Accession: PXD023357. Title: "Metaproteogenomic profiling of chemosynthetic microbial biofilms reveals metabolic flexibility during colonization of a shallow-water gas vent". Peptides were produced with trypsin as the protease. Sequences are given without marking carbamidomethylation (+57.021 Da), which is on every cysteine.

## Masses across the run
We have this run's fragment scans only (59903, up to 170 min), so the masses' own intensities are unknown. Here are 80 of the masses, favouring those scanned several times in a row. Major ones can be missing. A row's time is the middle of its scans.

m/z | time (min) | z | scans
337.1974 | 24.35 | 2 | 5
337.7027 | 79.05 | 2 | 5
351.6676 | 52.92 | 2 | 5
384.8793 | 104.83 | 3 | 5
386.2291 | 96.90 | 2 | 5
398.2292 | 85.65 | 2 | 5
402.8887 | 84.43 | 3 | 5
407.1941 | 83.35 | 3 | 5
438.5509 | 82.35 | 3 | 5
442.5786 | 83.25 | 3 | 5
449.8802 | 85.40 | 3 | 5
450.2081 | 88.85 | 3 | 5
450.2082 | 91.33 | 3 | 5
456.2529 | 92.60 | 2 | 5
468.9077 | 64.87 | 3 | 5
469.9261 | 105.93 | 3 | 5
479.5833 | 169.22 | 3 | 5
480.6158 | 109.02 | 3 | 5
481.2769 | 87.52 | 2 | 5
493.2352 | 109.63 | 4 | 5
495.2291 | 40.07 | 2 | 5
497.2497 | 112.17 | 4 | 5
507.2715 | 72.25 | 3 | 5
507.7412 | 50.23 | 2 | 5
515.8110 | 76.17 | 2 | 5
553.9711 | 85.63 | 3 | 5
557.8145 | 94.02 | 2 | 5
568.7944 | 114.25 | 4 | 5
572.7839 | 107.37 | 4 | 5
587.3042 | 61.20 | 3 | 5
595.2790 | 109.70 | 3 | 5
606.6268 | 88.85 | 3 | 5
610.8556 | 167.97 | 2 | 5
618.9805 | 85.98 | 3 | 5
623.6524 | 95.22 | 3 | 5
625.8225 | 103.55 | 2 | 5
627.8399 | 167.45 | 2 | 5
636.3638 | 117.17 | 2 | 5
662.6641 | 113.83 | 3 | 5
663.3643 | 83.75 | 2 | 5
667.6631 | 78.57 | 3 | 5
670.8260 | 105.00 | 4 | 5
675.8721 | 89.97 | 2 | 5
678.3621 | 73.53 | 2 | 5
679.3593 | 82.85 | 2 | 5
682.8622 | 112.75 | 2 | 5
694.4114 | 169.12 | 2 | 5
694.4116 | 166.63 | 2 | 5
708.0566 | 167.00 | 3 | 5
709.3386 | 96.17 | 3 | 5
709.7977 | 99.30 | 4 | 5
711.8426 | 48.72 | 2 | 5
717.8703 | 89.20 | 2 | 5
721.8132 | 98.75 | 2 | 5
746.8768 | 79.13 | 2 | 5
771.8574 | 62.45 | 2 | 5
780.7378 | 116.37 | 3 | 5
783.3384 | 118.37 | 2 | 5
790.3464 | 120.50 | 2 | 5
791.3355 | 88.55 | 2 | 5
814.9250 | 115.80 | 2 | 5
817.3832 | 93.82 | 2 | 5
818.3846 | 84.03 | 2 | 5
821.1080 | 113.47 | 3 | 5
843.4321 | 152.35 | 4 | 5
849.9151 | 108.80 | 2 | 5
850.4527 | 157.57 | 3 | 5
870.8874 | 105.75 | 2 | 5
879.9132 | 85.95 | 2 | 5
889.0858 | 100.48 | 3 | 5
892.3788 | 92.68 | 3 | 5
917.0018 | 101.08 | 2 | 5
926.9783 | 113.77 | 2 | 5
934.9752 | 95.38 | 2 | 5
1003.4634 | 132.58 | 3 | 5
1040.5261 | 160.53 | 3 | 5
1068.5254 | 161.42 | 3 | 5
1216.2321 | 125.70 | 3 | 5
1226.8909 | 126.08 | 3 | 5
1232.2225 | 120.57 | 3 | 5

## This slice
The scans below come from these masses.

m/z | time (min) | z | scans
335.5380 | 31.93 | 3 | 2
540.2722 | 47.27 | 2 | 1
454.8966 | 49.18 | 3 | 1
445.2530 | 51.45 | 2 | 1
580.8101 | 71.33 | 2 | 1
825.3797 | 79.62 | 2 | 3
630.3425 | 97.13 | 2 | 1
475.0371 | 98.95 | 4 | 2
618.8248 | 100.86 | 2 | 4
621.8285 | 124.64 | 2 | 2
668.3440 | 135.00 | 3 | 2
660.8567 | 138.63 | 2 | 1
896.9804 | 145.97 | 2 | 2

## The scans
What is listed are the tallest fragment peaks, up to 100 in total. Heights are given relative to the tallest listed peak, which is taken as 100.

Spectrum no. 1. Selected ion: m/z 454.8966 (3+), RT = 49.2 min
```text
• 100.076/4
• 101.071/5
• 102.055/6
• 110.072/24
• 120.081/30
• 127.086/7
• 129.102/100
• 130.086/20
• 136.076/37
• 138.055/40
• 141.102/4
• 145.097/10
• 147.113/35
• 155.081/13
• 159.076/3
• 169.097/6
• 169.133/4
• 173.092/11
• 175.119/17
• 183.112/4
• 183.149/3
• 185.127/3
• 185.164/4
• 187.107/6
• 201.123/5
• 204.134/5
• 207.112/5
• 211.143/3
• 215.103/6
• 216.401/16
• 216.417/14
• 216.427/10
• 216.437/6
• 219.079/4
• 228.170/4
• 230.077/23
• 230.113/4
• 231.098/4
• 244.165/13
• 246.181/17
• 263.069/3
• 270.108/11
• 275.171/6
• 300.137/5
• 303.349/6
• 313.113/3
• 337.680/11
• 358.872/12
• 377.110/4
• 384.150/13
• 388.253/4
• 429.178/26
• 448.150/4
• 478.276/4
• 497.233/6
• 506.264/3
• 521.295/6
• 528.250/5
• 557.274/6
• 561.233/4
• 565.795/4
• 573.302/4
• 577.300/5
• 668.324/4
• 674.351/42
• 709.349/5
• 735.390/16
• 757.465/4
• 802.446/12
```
Top candidate: AM[+15.9949]DNIKPAMEVK [99%]
Fragment annotation: y1-H2O = 129.10 | y6 = 674.35 | y1 = 147.11 | int(PAME) = 429.18 | y1-NH3 = 130.09 | y2 = 246.18 | b4-CH4SO = 384.15 | b2-CH4SO = 155.08 | y7 = 802.45 | b3-CH4SO = 270.11 | y6++ = 337.68 | Imm-E = 102.06 | b5-CH4SO = 497.23 | int(PAMEV) = 528.25 | y5 = 577.30 | int(PAM) = 300.14 | y2-H2O = 228.17 | int(M[+15.9949]DN) = 377.11 | b5 = 561.23 | b4 = 448.15 | b2 = 219.08 | y4 = 506.26

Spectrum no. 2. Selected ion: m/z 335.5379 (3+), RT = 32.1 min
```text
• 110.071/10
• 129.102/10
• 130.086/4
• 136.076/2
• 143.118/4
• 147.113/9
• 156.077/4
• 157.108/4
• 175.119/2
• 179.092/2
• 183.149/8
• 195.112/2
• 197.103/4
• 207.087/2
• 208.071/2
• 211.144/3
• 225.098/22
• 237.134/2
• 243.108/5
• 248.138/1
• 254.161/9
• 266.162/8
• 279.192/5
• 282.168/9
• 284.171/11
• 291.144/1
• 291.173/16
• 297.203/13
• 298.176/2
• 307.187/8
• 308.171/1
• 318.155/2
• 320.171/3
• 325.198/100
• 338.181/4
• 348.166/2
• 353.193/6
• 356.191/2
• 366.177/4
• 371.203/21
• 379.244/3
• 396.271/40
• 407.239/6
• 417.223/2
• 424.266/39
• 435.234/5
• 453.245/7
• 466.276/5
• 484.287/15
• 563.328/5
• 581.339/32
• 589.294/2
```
Top candidate: RPAVPLSHK [98%]
Fragment annotation: b3 = 325.20 | a4 = 396.27 | b4 = 424.27 | y5 = 581.34 | int(SH) = 225.10 | y3 = 371.20 | y5++ = 291.17 | y4 = 484.29 | a3 = 297.20 | y2 = 284.17 | y1-H2O = 129.10 | Imm-H = 110.07 | y5-H2O++ = 282.17 | y1 = 147.11 | b2 = 254.16 | y2-H2O = 266.16 | int(PL-CO) = 183.15 | b3-H2O = 307.19 | b4-NH3 = 407.24 | y3-H2O = 353.19 | y4-H2O = 466.28 | y5-H2O = 563.33 | int(PLSH) = 435.23 | int(SH-CO) = 197.10 | int(LSH) = 338.18 | y1-NH3 = 130.09 | int(PL) = 211.14 | int(LSH-H2O) = 320.17 | int(PLS) = 298.18 | int(SH-H2O) = 207.09 | b2-NH3 = 237.13 | b3-NH3 = 308.17

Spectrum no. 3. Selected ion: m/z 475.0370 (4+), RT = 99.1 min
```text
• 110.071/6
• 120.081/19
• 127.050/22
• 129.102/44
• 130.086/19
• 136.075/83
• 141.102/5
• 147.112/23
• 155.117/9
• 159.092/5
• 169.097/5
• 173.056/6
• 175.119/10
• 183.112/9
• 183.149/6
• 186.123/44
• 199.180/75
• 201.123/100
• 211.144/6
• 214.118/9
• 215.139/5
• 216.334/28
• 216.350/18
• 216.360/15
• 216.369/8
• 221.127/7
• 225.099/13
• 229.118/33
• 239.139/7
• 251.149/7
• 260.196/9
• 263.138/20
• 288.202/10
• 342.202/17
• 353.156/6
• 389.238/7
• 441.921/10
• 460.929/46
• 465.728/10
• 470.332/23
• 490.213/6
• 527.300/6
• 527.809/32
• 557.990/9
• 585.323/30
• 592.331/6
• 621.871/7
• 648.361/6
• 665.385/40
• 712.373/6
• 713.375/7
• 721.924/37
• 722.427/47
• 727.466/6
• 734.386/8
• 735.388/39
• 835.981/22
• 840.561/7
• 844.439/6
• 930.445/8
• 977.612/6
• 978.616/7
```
Top candidate: LIDIISHQHIEKPLLK [99%]
Fragment annotation: a2 = 199.18 | y12++ iso1 = 722.43 | y1-H2O = 129.10 | y11++ = 665.39 | y12++ = 721.92 | y1 = 147.11 | y4 = 470.33 | y14++ = 835.98 | y1-NH3 = 130.09 | b3 = 342.20 | y2 = 260.20 | y10++ = 621.87 | y8 iso1 = 978.62 | y7 = 840.56 | Imm-H = 110.07 | y8 = 977.61 | int(SHQH) = 490.21 | int(SHQ) = 353.16 | y6 = 727.47

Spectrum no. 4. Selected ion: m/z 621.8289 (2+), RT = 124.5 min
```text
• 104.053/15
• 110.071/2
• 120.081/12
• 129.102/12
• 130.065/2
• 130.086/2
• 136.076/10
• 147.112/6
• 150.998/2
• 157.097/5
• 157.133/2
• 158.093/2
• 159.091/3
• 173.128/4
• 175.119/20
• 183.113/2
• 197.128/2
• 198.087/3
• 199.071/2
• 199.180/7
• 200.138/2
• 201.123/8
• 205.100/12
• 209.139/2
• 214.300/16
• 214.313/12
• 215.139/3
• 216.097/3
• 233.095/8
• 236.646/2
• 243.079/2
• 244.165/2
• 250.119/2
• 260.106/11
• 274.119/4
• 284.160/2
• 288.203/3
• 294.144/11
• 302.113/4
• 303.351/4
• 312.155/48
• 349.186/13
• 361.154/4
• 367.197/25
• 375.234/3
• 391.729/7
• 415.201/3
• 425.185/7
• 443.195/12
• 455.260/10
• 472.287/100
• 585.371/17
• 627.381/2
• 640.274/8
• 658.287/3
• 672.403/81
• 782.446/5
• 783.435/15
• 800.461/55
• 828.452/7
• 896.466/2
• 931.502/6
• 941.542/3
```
Top candidate: [-17.0265]-QVTMQSLPSIR [99%]
Fragment annotation: y4 = 472.29 | y6 = 672.40 | y7 = 800.46 | b3 = 312.16 | y1 = 175.12 | y5 = 585.37 | Imm-M = 104.05 | y7-NH3 = 783.44 | b4 = 443.20 | int(TM-CO) = 205.10 | b3-H2O = 294.14 | int(MQ) = 260.11 | y4-NH3 = 455.26 | b6-H2O = 640.27 | int(VT) = 201.12 | int(TM) = 233.10 | b4-H2O = 425.19 | y7-H2O++ = 391.73 | y8 = 931.50 | y7-H2O = 782.45 | int(VT-CO) = 173.13 | int(TMQ) = 361.15 | b6 = 658.29 | int(QS) = 216.10 | int(QS-H2O) = 198.09 | y2 = 288.20 | y3 = 375.23 | a4 = 415.20 | a2 = 183.11 | a3 = 284.16 | y1-NH3 = 158.09

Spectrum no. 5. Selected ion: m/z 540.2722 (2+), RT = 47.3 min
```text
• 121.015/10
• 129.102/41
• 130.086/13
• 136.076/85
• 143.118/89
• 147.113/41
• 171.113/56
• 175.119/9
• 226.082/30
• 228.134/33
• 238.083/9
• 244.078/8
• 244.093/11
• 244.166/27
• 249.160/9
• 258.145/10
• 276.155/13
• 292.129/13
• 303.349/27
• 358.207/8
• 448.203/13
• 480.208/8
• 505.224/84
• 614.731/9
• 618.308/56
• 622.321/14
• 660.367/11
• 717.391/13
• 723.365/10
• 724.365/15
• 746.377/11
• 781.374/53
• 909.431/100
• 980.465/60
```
Top candidate: VAGAYLGGDEK [99%]
Fragment annotation: y9 = 909.43 | a2 = 143.12 | Imm-Y = 136.08 | y5 = 505.22 | y10 = 980.47 | y6 = 618.31 | b2 = 171.11 | y7 = 781.37 | y1 = 147.11 | y1-H2O = 129.10 | b3 = 228.13 | y1-NH3 = 130.09 | y2 = 276.16 | y4 = 448.20 | int(GAY) = 292.13 | y2-H2O = 258.15

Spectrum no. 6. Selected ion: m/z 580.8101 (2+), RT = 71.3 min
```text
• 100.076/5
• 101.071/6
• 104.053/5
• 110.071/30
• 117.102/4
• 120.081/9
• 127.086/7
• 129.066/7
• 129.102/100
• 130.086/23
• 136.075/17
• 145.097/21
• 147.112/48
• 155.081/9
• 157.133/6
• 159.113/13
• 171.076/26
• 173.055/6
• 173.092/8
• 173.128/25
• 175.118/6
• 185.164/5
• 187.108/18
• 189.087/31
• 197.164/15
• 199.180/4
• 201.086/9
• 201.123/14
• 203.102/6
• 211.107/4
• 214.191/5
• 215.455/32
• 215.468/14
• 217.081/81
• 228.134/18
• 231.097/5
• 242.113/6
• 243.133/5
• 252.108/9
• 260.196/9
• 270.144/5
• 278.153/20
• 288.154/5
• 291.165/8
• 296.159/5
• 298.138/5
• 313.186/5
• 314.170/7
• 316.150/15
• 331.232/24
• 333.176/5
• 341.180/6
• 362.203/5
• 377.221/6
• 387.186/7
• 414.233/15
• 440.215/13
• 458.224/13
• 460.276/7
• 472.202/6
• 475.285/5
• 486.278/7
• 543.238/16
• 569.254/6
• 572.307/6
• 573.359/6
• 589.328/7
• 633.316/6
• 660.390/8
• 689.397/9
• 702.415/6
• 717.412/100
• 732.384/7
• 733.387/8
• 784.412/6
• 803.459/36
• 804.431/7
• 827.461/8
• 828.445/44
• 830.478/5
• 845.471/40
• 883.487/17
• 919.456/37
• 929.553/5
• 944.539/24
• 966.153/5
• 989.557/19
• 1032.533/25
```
Top candidate: TDVQGSLEAIK [99%]
Fragment annotation: y7 = 717.41 | y1-H2O = 129.10 | b2 = 217.08 | y1 = 147.11 | y8-NH3 = 828.45 | y8 = 845.47 | a2 = 189.09 | y9 = 944.54 | y3 = 331.23 | y1-NH3 = 130.09 | y8-H2O++ = 414.23 | b3 = 316.15 | y2 = 260.20 | y6 = 660.39 | y8-H2O = 827.46 | y4 = 460.28 | int(LEA) = 314.17 | int(GSLE) = 387.19 | y5 = 573.36 | Imm-Q = 101.07 | b3-H2O = 298.14 | a3 = 288.15 | int(LEA-H2O) = 296.16

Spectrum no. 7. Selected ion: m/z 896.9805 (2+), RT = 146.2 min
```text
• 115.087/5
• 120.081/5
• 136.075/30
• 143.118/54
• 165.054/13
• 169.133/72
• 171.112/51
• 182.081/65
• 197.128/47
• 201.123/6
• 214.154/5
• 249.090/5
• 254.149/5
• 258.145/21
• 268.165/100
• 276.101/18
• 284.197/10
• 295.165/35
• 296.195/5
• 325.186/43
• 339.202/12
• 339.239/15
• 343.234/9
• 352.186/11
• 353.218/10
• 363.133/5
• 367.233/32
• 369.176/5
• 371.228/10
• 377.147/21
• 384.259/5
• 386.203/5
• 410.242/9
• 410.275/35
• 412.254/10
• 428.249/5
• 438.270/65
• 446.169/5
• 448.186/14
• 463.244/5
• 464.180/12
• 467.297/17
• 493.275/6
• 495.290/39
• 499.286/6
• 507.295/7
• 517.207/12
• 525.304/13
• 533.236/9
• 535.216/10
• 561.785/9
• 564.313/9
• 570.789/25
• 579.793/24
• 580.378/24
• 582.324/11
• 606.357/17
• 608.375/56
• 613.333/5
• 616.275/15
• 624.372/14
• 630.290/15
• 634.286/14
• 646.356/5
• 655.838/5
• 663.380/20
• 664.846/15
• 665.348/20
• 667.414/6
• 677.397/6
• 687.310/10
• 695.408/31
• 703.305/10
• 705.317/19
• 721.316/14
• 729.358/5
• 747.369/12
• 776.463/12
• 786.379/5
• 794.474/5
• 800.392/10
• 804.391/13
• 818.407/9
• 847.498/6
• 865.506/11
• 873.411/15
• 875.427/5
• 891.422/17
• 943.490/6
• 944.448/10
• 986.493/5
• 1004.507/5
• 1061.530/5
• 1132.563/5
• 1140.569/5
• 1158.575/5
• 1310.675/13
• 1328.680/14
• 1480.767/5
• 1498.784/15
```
Top candidate: GLPVAGLSVATM[+15.9949]QSLGLY [99%]
Fragment annotation: b3 = 268.17 | int(PV-CO) = 169.13 | b5 = 438.27 | y1 = 182.08 | b7 = 608.38 | a2 = 143.12 | b2 = 171.11 | int(PV) = 197.13 | int(PVAG) = 325.19 | b6 = 495.29 | a5 = 410.28 | y2 = 295.17 | b4 = 367.23 | b8 = 695.41 | Imm-Y = 136.08 | a7 = 580.38 | int(GLS) = 258.15 | int(TM[+15.9949]Q) = 377.15 | int(M[+15.9949]Q) = 276.10 | a6 = 467.30 | a4 = 339.24 | b16 = 1498.78 | int(ATM[+15.9949]Q) = 448.19 | b14 = 1328.68 | int(PVAGLS) = 525.30 | b14-H2O = 1310.68 | b9-H2O = 776.46 | int(TM[+15.9949]QS) = 464.18 | b10 = 865.51 | y3 = 352.19 | int(LSVA) = 371.23 | int(LGL) = 284.20 | a8 = 667.41 | int(LS) = 201.12 | b8-H2O = 677.40 | b10-H2O = 847.50 | int(TM[+15.9949]) = 249.09 | int(QSLG) = 386.20 | b9 = 794.47 | b16-H2O = 1480.77 | int(M[+15.9949]QS) = 363.13

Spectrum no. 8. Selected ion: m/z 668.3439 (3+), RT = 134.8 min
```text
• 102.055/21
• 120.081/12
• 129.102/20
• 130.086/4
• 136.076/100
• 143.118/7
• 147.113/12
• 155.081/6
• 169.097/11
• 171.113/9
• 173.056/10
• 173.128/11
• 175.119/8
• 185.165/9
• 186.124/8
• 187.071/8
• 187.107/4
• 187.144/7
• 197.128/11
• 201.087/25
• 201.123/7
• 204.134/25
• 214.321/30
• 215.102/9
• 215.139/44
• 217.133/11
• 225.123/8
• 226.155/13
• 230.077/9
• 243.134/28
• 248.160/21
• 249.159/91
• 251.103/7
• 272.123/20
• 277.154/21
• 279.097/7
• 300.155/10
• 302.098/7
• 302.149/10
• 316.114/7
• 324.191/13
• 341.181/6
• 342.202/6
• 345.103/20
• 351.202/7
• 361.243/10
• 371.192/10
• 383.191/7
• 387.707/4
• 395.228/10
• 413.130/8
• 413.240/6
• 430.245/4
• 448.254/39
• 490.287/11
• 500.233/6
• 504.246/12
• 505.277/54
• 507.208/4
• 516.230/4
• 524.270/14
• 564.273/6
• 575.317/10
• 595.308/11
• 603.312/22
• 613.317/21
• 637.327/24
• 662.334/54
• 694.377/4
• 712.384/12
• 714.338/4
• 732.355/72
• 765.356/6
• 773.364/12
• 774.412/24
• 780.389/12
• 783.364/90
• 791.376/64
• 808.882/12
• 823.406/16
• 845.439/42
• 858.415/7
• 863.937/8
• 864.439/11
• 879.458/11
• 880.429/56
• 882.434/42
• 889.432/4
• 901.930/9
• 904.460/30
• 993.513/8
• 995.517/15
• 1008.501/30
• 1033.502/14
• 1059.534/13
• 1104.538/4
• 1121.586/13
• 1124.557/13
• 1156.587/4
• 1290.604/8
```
Top candidate: YLPKDYVELVDYGPFGK [99%]
Fragment annotation: Imm-Y = 136.08 | a2 = 249.16 | y7 = 783.36 | int(PKDYVE) = 732.36 | y5 = 505.28 | parent-H2O+++ = 662.33 | y8 = 882.43 | y4 = 448.25 | b8 = 1008.50 | y2 = 204.13 | y11-H2O++ = 603.31 | Imm-E = 102.06 | b2 = 277.15 | y1-H2O = 129.10 | y9 = 995.52 | int(VEL-H2O) = 324.19 | y10 = 1124.56 | b9 = 1121.59 | Imm-F = 120.08 | y1 = 147.11 | int(PKDY) = 504.25 | b6 = 780.39 | y15++ iso1 = 864.44 | b7 = 879.46 | int(GPF) = 302.15 | y15++ = 863.94 | y2-H2O = 186.12 | y3 = 351.20 | int(VEL) = 342.20 | y7-H2O = 765.36 | int(PKD) = 341.18 | y2-NH3 = 187.11 | y1-NH3 = 130.09 | int(DYVE) = 507.21 | y4-H2O = 430.25

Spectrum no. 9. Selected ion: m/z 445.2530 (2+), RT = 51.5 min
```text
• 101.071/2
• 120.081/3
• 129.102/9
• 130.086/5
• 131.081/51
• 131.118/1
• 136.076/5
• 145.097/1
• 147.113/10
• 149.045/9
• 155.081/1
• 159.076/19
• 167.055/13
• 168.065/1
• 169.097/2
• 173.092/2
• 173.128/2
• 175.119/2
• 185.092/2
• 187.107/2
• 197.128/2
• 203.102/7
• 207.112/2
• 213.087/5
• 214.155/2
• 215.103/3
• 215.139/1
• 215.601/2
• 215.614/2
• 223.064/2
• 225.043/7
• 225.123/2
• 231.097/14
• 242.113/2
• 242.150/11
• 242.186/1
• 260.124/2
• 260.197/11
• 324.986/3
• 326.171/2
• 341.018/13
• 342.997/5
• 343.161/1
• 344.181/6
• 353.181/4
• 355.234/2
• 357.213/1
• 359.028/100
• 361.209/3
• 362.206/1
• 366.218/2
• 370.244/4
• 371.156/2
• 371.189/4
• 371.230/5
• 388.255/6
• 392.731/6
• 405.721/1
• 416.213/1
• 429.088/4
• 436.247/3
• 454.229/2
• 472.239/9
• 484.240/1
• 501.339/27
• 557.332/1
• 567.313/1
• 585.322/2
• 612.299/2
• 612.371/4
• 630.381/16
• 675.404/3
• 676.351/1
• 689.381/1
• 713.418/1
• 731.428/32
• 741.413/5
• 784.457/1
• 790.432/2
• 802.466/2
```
Top candidate: SATELQIK [99%]
Fragment annotation: a2 = 131.08 | y6 = 731.43 | y4 = 501.34 | b2 = 159.08 | y5 = 630.38 | int(TE) = 231.10 | y2 = 260.20 | int(LQ) = 242.15 | y1 = 147.11 | int(TELQ) = 472.24 | y1-H2O = 129.10 | int(TE-CO) = 203.10 | y7-H2O++ = 392.73 | y3 = 388.26 | int(TEL) = 344.18 | y1-NH3 = 130.09 | y3-NH3 = 371.23 | int(TE-H2O) = 213.09 | y3-H2O = 370.24 | y5-H2O = 612.37 | int(ELQ-H2O) = 353.18 | int(ELQ) = 371.19 | parent-H2O++ = 436.25 | y7 = 802.47 | int(LQI) = 355.23 | b3-H2O = 242.11 | b3 = 260.12 | b4-H2O = 371.16 | int(LQ-CO) = 214.16 | int(AT) = 173.09 | Imm-Q = 101.07 | int(TEL-H2O) = 326.17 | y6++ = 366.22 | b6-H2O = 612.30 | b5-H2O = 484.24 | y2-H2O = 242.19 | y7-H2O = 784.46 | int(AT-H2O) = 155.08 | y6-H2O++ = 357.21 | int(AT-CO) = 145.10 | y6-H2O = 713.42

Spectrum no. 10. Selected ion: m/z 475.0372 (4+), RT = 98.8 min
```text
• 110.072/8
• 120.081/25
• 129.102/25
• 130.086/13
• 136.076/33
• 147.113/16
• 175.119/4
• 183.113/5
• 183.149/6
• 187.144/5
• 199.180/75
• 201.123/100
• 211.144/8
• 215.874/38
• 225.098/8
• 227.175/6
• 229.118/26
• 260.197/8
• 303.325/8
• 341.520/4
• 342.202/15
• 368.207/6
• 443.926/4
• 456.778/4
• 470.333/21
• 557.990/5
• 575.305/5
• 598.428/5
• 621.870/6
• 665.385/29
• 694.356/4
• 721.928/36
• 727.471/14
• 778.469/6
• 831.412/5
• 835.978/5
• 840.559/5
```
The same precursor as scan 3 and at about the same time. Recurring here: scan 3's y2, y4, y6, y7, y10++, y11++, y12++ and y14++.
Top candidate: LIDIISHQHIEKPLLK [99%]
Fragment annotation: int(IS) = 201.12 | a2 = 199.18 | y12++ = 721.93 | y11++ = 665.39 | int(ID) = 229.12 | y1-H2O = 129.10 | y4 = 470.33 | y1 = 147.11 | b3 = 342.20 | y6 = 727.47 | y1-NH3 = 130.09 | int(SH) = 225.10 | y2 = 260.20 | Imm-H = 110.07 | int(PL) = 211.14 | y10++ = 621.87 | int(PL-CO) = 183.15 | b2 = 227.18 | y13++ = 778.47 | y5 = 598.43 | y3++ = 187.14 | int(IS-H2O) = 183.11 | y7 = 840.56 | y14++ = 835.98 | y11+++ = 443.93

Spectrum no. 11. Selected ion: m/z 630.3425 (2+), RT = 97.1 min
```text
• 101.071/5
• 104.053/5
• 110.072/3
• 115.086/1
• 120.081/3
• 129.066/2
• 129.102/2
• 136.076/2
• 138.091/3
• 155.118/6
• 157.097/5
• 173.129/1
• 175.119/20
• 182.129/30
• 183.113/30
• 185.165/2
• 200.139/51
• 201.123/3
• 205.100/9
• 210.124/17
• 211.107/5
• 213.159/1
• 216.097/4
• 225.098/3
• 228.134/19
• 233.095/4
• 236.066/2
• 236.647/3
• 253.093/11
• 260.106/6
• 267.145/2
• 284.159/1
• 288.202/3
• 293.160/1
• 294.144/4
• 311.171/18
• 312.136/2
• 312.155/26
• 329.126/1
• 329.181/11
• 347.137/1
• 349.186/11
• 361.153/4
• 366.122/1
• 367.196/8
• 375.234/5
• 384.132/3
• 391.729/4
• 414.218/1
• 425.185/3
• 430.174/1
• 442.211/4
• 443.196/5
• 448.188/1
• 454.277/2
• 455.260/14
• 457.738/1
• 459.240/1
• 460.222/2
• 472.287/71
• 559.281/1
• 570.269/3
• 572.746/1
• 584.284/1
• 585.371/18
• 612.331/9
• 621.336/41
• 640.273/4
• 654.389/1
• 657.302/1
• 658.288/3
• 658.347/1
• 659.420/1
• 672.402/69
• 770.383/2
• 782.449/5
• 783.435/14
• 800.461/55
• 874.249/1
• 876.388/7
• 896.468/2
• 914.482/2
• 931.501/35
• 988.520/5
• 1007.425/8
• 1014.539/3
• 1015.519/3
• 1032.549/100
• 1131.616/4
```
Compared with scan 4, the neutral mass is about 17.03 Da heavier. Recurring here: that scan's y1, y2, y3, y4, y5, y6, y7 and y8. Shifted by that mass: that scan's b3 to 329.18, b4 to 460.22.
Top candidate: QVTMQSLPSIR [99%]
Fragment annotation: y9 = 1032.55 | y4 = 472.29 | y6 = 672.40 | y7 = 800.46 | a2 = 200.14 | parent-H2O++ = 621.34 | y8 = 931.50 | int(VT-H2O) = 183.11 | b3-NH3 = 312.16 | y1 = 175.12 | b2 = 228.13 | b3-H2O = 311.17 | y5 = 585.37 | b2-H2O = 210.12 | y7-NH3 = 783.44 | y4-NH3 = 455.26 | b3 = 329.18 | int(TM-CO) = 205.10 | int(MQ) = 260.11 | b4-NH3 = 443.20 | y7-H2O = 782.45 | a1 = 101.07 | Imm-M = 104.05 | y3 = 375.23 | b2-NH3 = 211.11 | int(TMQ) = 361.15 | int(QS) = 216.10 | b4-H2O = 442.21 | y10 = 1131.62 | y7-H2O++ = 391.73 | int(TM) = 233.10 | y9-NH3 = 1015.52 | y9-H2O = 1014.54 | y2 = 288.20 | b6-NH3 = 658.29 | int(VT) = 201.12 | b5-H2O = 570.27 | y8-NH3 = 914.48 | b7-H2O = 770.38 | b4 = 460.22 | y4-H2O = 454.28 | int(MQS) = 347.14 | b6-H2O = 657.30 | int(MQS-H2O) = 329.13 | int(VT-CO) = 173.13 | y6-H2O = 654.39 | y8-NH3++ = 457.74 | int(TMQS) = 448.19

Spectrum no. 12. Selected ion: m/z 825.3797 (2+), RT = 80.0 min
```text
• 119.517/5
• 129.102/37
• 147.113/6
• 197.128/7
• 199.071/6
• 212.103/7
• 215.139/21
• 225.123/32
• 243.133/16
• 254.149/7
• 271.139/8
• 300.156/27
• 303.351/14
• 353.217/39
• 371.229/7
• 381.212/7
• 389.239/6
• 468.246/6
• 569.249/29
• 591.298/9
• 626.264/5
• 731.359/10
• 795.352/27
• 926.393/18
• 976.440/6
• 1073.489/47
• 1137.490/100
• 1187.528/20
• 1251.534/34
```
Top candidate: ELGVNPNMGM[+15.9949]SDLEK [98%]
Fragment annotation: y10 = 1137.49 | y10-CH4SO = 1073.49 | y1-H2O = 129.10 | y11 = 1251.53 | b2-H2O = 225.12 | y10++ = 569.25 | b3 = 300.16 | y7 = 795.35 | a2 = 215.14 | y11-CH4SO = 1187.53 | y8 = 926.39 | b2 = 243.13 | y7-CH4SO = 731.36 | y5 = 591.30 | int(GVN) = 271.14 | b4-H2O = 381.21 | int(NP) = 212.10 | y3-H2O = 371.23 | y3 = 389.24 | y1 = 147.11 | y9-CH4SO = 976.44 | y11++ = 626.26

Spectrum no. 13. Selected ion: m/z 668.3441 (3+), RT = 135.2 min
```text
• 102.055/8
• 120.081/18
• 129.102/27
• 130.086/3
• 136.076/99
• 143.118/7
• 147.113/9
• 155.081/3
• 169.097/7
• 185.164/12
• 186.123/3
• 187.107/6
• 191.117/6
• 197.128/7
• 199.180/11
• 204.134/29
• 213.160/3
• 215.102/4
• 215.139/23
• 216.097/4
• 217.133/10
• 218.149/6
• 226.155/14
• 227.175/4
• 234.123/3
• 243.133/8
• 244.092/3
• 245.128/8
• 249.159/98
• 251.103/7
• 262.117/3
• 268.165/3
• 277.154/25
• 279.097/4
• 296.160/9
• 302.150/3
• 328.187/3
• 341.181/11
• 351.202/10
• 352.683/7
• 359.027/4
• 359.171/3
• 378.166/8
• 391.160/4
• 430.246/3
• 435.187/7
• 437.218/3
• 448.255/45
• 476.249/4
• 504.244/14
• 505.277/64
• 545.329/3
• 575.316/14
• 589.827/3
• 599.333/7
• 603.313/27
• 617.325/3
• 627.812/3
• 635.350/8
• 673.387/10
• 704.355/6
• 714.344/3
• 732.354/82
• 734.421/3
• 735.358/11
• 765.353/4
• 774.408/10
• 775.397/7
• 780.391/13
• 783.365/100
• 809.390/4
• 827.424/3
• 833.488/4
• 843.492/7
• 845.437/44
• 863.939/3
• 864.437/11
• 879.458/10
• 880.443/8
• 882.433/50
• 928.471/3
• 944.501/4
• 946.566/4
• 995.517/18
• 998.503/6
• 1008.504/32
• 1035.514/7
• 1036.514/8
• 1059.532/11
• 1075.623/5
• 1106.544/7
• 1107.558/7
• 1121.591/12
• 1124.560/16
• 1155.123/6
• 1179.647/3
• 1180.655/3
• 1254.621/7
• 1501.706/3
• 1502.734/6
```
Same precursor as scan 8 and at about the same time. Recurring here: scan 8's y3, y4, y5, y7, y8, y9, y10 and y15++.
Top candidate: YLPKDYVELVDYGPFGK [99%]
Fragment annotation: y7 = 783.37 | Imm-Y = 136.08 | a2 = 249.16 | int(PKDYVE) = 732.35 | y5 = 505.28 | y8 = 882.43 | y4 = 448.26 | b8 = 1008.50 | y2 = 204.13 | y11-H2O++ = 603.31 | y1-H2O = 129.10 | b2 = 277.15 | int(EL-CO) = 215.14 | y9 = 995.52 | Imm-F = 120.08 | y10 = 1124.56 | int(PK) = 226.16 | int(PKDY) = 504.24 | b6 = 780.39 | b9 = 1121.59 | int(LV-CO) = 185.16 | int(PKD) = 341.18 | int(PF-CO) = 217.13 | b7 = 879.46 | y3 = 351.20 | y1 = 147.11 | int(EL) = 243.13 | int(DYV) = 378.17 | Imm-E = 102.06 | int(PF) = 245.13 | int(VDYG) = 435.19 | y10-H2O = 1106.54 | int(DY-CO) = 251.10 | y2-NH3 = 187.11 | int(VD) = 215.10 | y7-H2O = 765.35 | int(DY) = 279.10 | int(GPF) = 302.15 | b5 = 617.33 | int(GPFG) = 359.17 | y4-H2O = 430.25 | y13 = 1501.71 | int(LV) = 213.16 | int(GP) = 155.08 | y15++ = 863.94 | int(LVD) = 328.19 | y2-H2O = 186.12 | y1-NH3 = 130.09

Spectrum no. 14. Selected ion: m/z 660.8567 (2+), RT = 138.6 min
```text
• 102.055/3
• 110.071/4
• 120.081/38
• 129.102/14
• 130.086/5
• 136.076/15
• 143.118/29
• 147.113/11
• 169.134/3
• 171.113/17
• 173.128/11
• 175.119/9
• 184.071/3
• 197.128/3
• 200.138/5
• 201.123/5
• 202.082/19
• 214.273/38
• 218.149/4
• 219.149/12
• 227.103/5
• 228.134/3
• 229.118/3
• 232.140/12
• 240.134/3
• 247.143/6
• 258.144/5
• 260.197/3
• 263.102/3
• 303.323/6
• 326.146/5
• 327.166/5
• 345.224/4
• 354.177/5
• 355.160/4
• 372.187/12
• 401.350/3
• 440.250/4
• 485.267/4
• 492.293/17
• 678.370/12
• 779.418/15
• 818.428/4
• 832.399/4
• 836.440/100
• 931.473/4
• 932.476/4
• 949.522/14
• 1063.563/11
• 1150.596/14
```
Top candidate: GLSNIGTWFIGR [99%]
Fragment annotation: y7 = 836.44 | Imm-F = 120.08 | a2 = 143.12 | int(SN) = 202.08 | y4 = 492.29 | b2 = 171.11 | y6 = 779.42 | y8 = 949.52 | y10 = 1150.60 | y2 = 232.14 | b4 = 372.19 | y5 = 678.37 | int(LS-CO) = 173.13 | y9 = 1063.56 | y1 = 175.12 | int(LS) = 201.12 | b4-H2O = 354.18 | b3 = 258.14 | int(NI-CO) = 200.14 | b4-NH3 = 355.16 | y3 = 345.22 | b5 = 485.27 | y7-H2O = 818.43 | b3-H2O = 240.13 | int(NI) = 228.13 | int(SN-H2O) = 184.07

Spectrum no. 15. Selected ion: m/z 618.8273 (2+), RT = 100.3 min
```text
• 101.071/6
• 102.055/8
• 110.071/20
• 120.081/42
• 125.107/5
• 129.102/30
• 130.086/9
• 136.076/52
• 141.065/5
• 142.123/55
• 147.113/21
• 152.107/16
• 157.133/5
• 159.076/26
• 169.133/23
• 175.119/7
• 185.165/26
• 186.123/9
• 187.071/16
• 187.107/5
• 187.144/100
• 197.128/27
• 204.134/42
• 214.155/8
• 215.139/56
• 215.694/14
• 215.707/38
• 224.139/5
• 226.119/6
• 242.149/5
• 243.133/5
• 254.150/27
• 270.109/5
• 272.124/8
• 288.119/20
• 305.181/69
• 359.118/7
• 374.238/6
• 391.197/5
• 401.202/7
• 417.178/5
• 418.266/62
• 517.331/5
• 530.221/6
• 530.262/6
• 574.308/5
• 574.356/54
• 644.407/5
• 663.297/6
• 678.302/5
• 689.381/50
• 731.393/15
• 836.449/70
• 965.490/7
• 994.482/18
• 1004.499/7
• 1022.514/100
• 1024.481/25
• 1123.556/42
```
Top candidate: LTGEFDGVLTGK [99%]
Fragment annotation: a2 = 187.14 | y10 = 1022.51 | y8 = 836.45 | y3 = 305.18 | y4 = 418.27 | b2 = 215.14 | y6 = 574.36 | y7 = 689.38 | y2 = 204.13 | y11 = 1123.56 | Imm-F = 120.08 | y1-H2O = 129.10 | b3-H2O = 254.15 | b2-H2O = 197.13 | int(TG) = 159.08 | y1 = 147.11 | int(TGE) = 288.12 | int(GE) = 187.07 | y1-NH3 = 130.09 | y2-H2O = 186.12 | Imm-E = 102.06 | int(DGV) = 272.12 | y9 = 965.49 | y10-H2O = 1004.50 | b4 = 401.20 | b6 = 663.30 | b5-H2O = 530.26 | y5 = 517.33 | y2-NH3 = 187.11 | int(TG-H2O) = 141.07 | int(TGE-H2O) = 270.11

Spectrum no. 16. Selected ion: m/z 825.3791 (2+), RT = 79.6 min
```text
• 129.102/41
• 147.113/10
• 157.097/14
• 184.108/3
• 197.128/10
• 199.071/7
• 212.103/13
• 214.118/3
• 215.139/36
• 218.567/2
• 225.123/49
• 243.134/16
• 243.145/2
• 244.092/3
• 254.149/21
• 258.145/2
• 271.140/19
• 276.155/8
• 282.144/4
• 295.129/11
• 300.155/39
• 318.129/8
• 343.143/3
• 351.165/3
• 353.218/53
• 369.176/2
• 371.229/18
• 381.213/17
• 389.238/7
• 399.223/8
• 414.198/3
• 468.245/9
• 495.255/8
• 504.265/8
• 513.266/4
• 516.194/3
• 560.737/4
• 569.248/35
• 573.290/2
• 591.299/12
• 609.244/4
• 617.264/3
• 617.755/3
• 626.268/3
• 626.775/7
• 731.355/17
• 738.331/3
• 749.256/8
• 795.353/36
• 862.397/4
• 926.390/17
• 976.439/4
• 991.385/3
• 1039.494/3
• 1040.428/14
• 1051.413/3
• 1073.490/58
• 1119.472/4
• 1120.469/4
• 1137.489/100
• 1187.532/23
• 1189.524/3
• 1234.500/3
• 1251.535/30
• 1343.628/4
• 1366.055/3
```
The same precursor as scan 12 and at about the same time. Recurring here: scan 12's y3, y5, y7, y8, y10, y10++, y11 and y11++.
Top candidate: ELGVNPNMGM[+15.9949]SDLEK [99%]
Fragment annotation: y10 = 1137.49 | y10-CH4SO = 1073.49 | b2-H2O = 225.12 | y1-H2O = 129.10 | b3 = 300.16 | y7 = 795.35 | a2 = 215.14 | y10++ = 569.25 | y11 = 1251.54 | y11-CH4SO = 1187.53 | int(GVN) = 271.14 | y3-H2O = 371.23 | b4-H2O = 381.21 | y8 = 926.39 | y7-CH4SO = 731.36 | b2 = 243.13 | int(GV) = 157.10 | y9 = 1040.43 | int(NP) = 212.10 | y5 = 591.30 | y1 = 147.11 | y2 = 276.16 | b4 = 399.22 | b5-H2O = 495.26 | y4 = 504.27 | y3 = 389.24 | y8-CH4SO = 862.40 | y10-NH3 = 1120.47 | b3-H2O = 282.14 | y9-CH4SO = 976.44 | y10-H2O = 1119.47 | y10-NH3++ = 560.74 | y13-CH4SO = 1343.63 | b5 = 513.27 | y11-NH3++ = 617.76 | int(VN) = 214.12 | int(NP-CO) = 184.11 | y11-NH3 = 1234.50 | y11-H2O++ = 617.26 | y6 = 738.33 | int(PNM) = 343.14 | y11++ = 626.27 | y5-H2O = 573.29 | y2-H2O = 258.15

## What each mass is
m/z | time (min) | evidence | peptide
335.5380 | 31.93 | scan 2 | RPAVPLSHK
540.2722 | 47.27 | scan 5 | VAGAYLGGDEK
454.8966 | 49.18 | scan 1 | AM[+15.9949]DNIKPAMEVK
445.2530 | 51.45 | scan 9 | SATELQIK
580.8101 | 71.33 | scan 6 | TDVQGSLEAIK
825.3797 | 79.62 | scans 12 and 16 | ELGVNPNMGM[+15.9949]SDLEK
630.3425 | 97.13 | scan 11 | QVTMQSLPSIR
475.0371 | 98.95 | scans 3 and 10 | LIDIISHQHIEKPLLK
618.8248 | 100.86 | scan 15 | LTGEFDGVLTGK
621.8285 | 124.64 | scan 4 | [-17.0265]-QVTMQSLPSIR
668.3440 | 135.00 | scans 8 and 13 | YLPKDYVELVDYGPFGK
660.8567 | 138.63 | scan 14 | GLSNIGTWFIGR
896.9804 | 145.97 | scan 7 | GLPVAGLSVATM[+15.9949]QSLGLY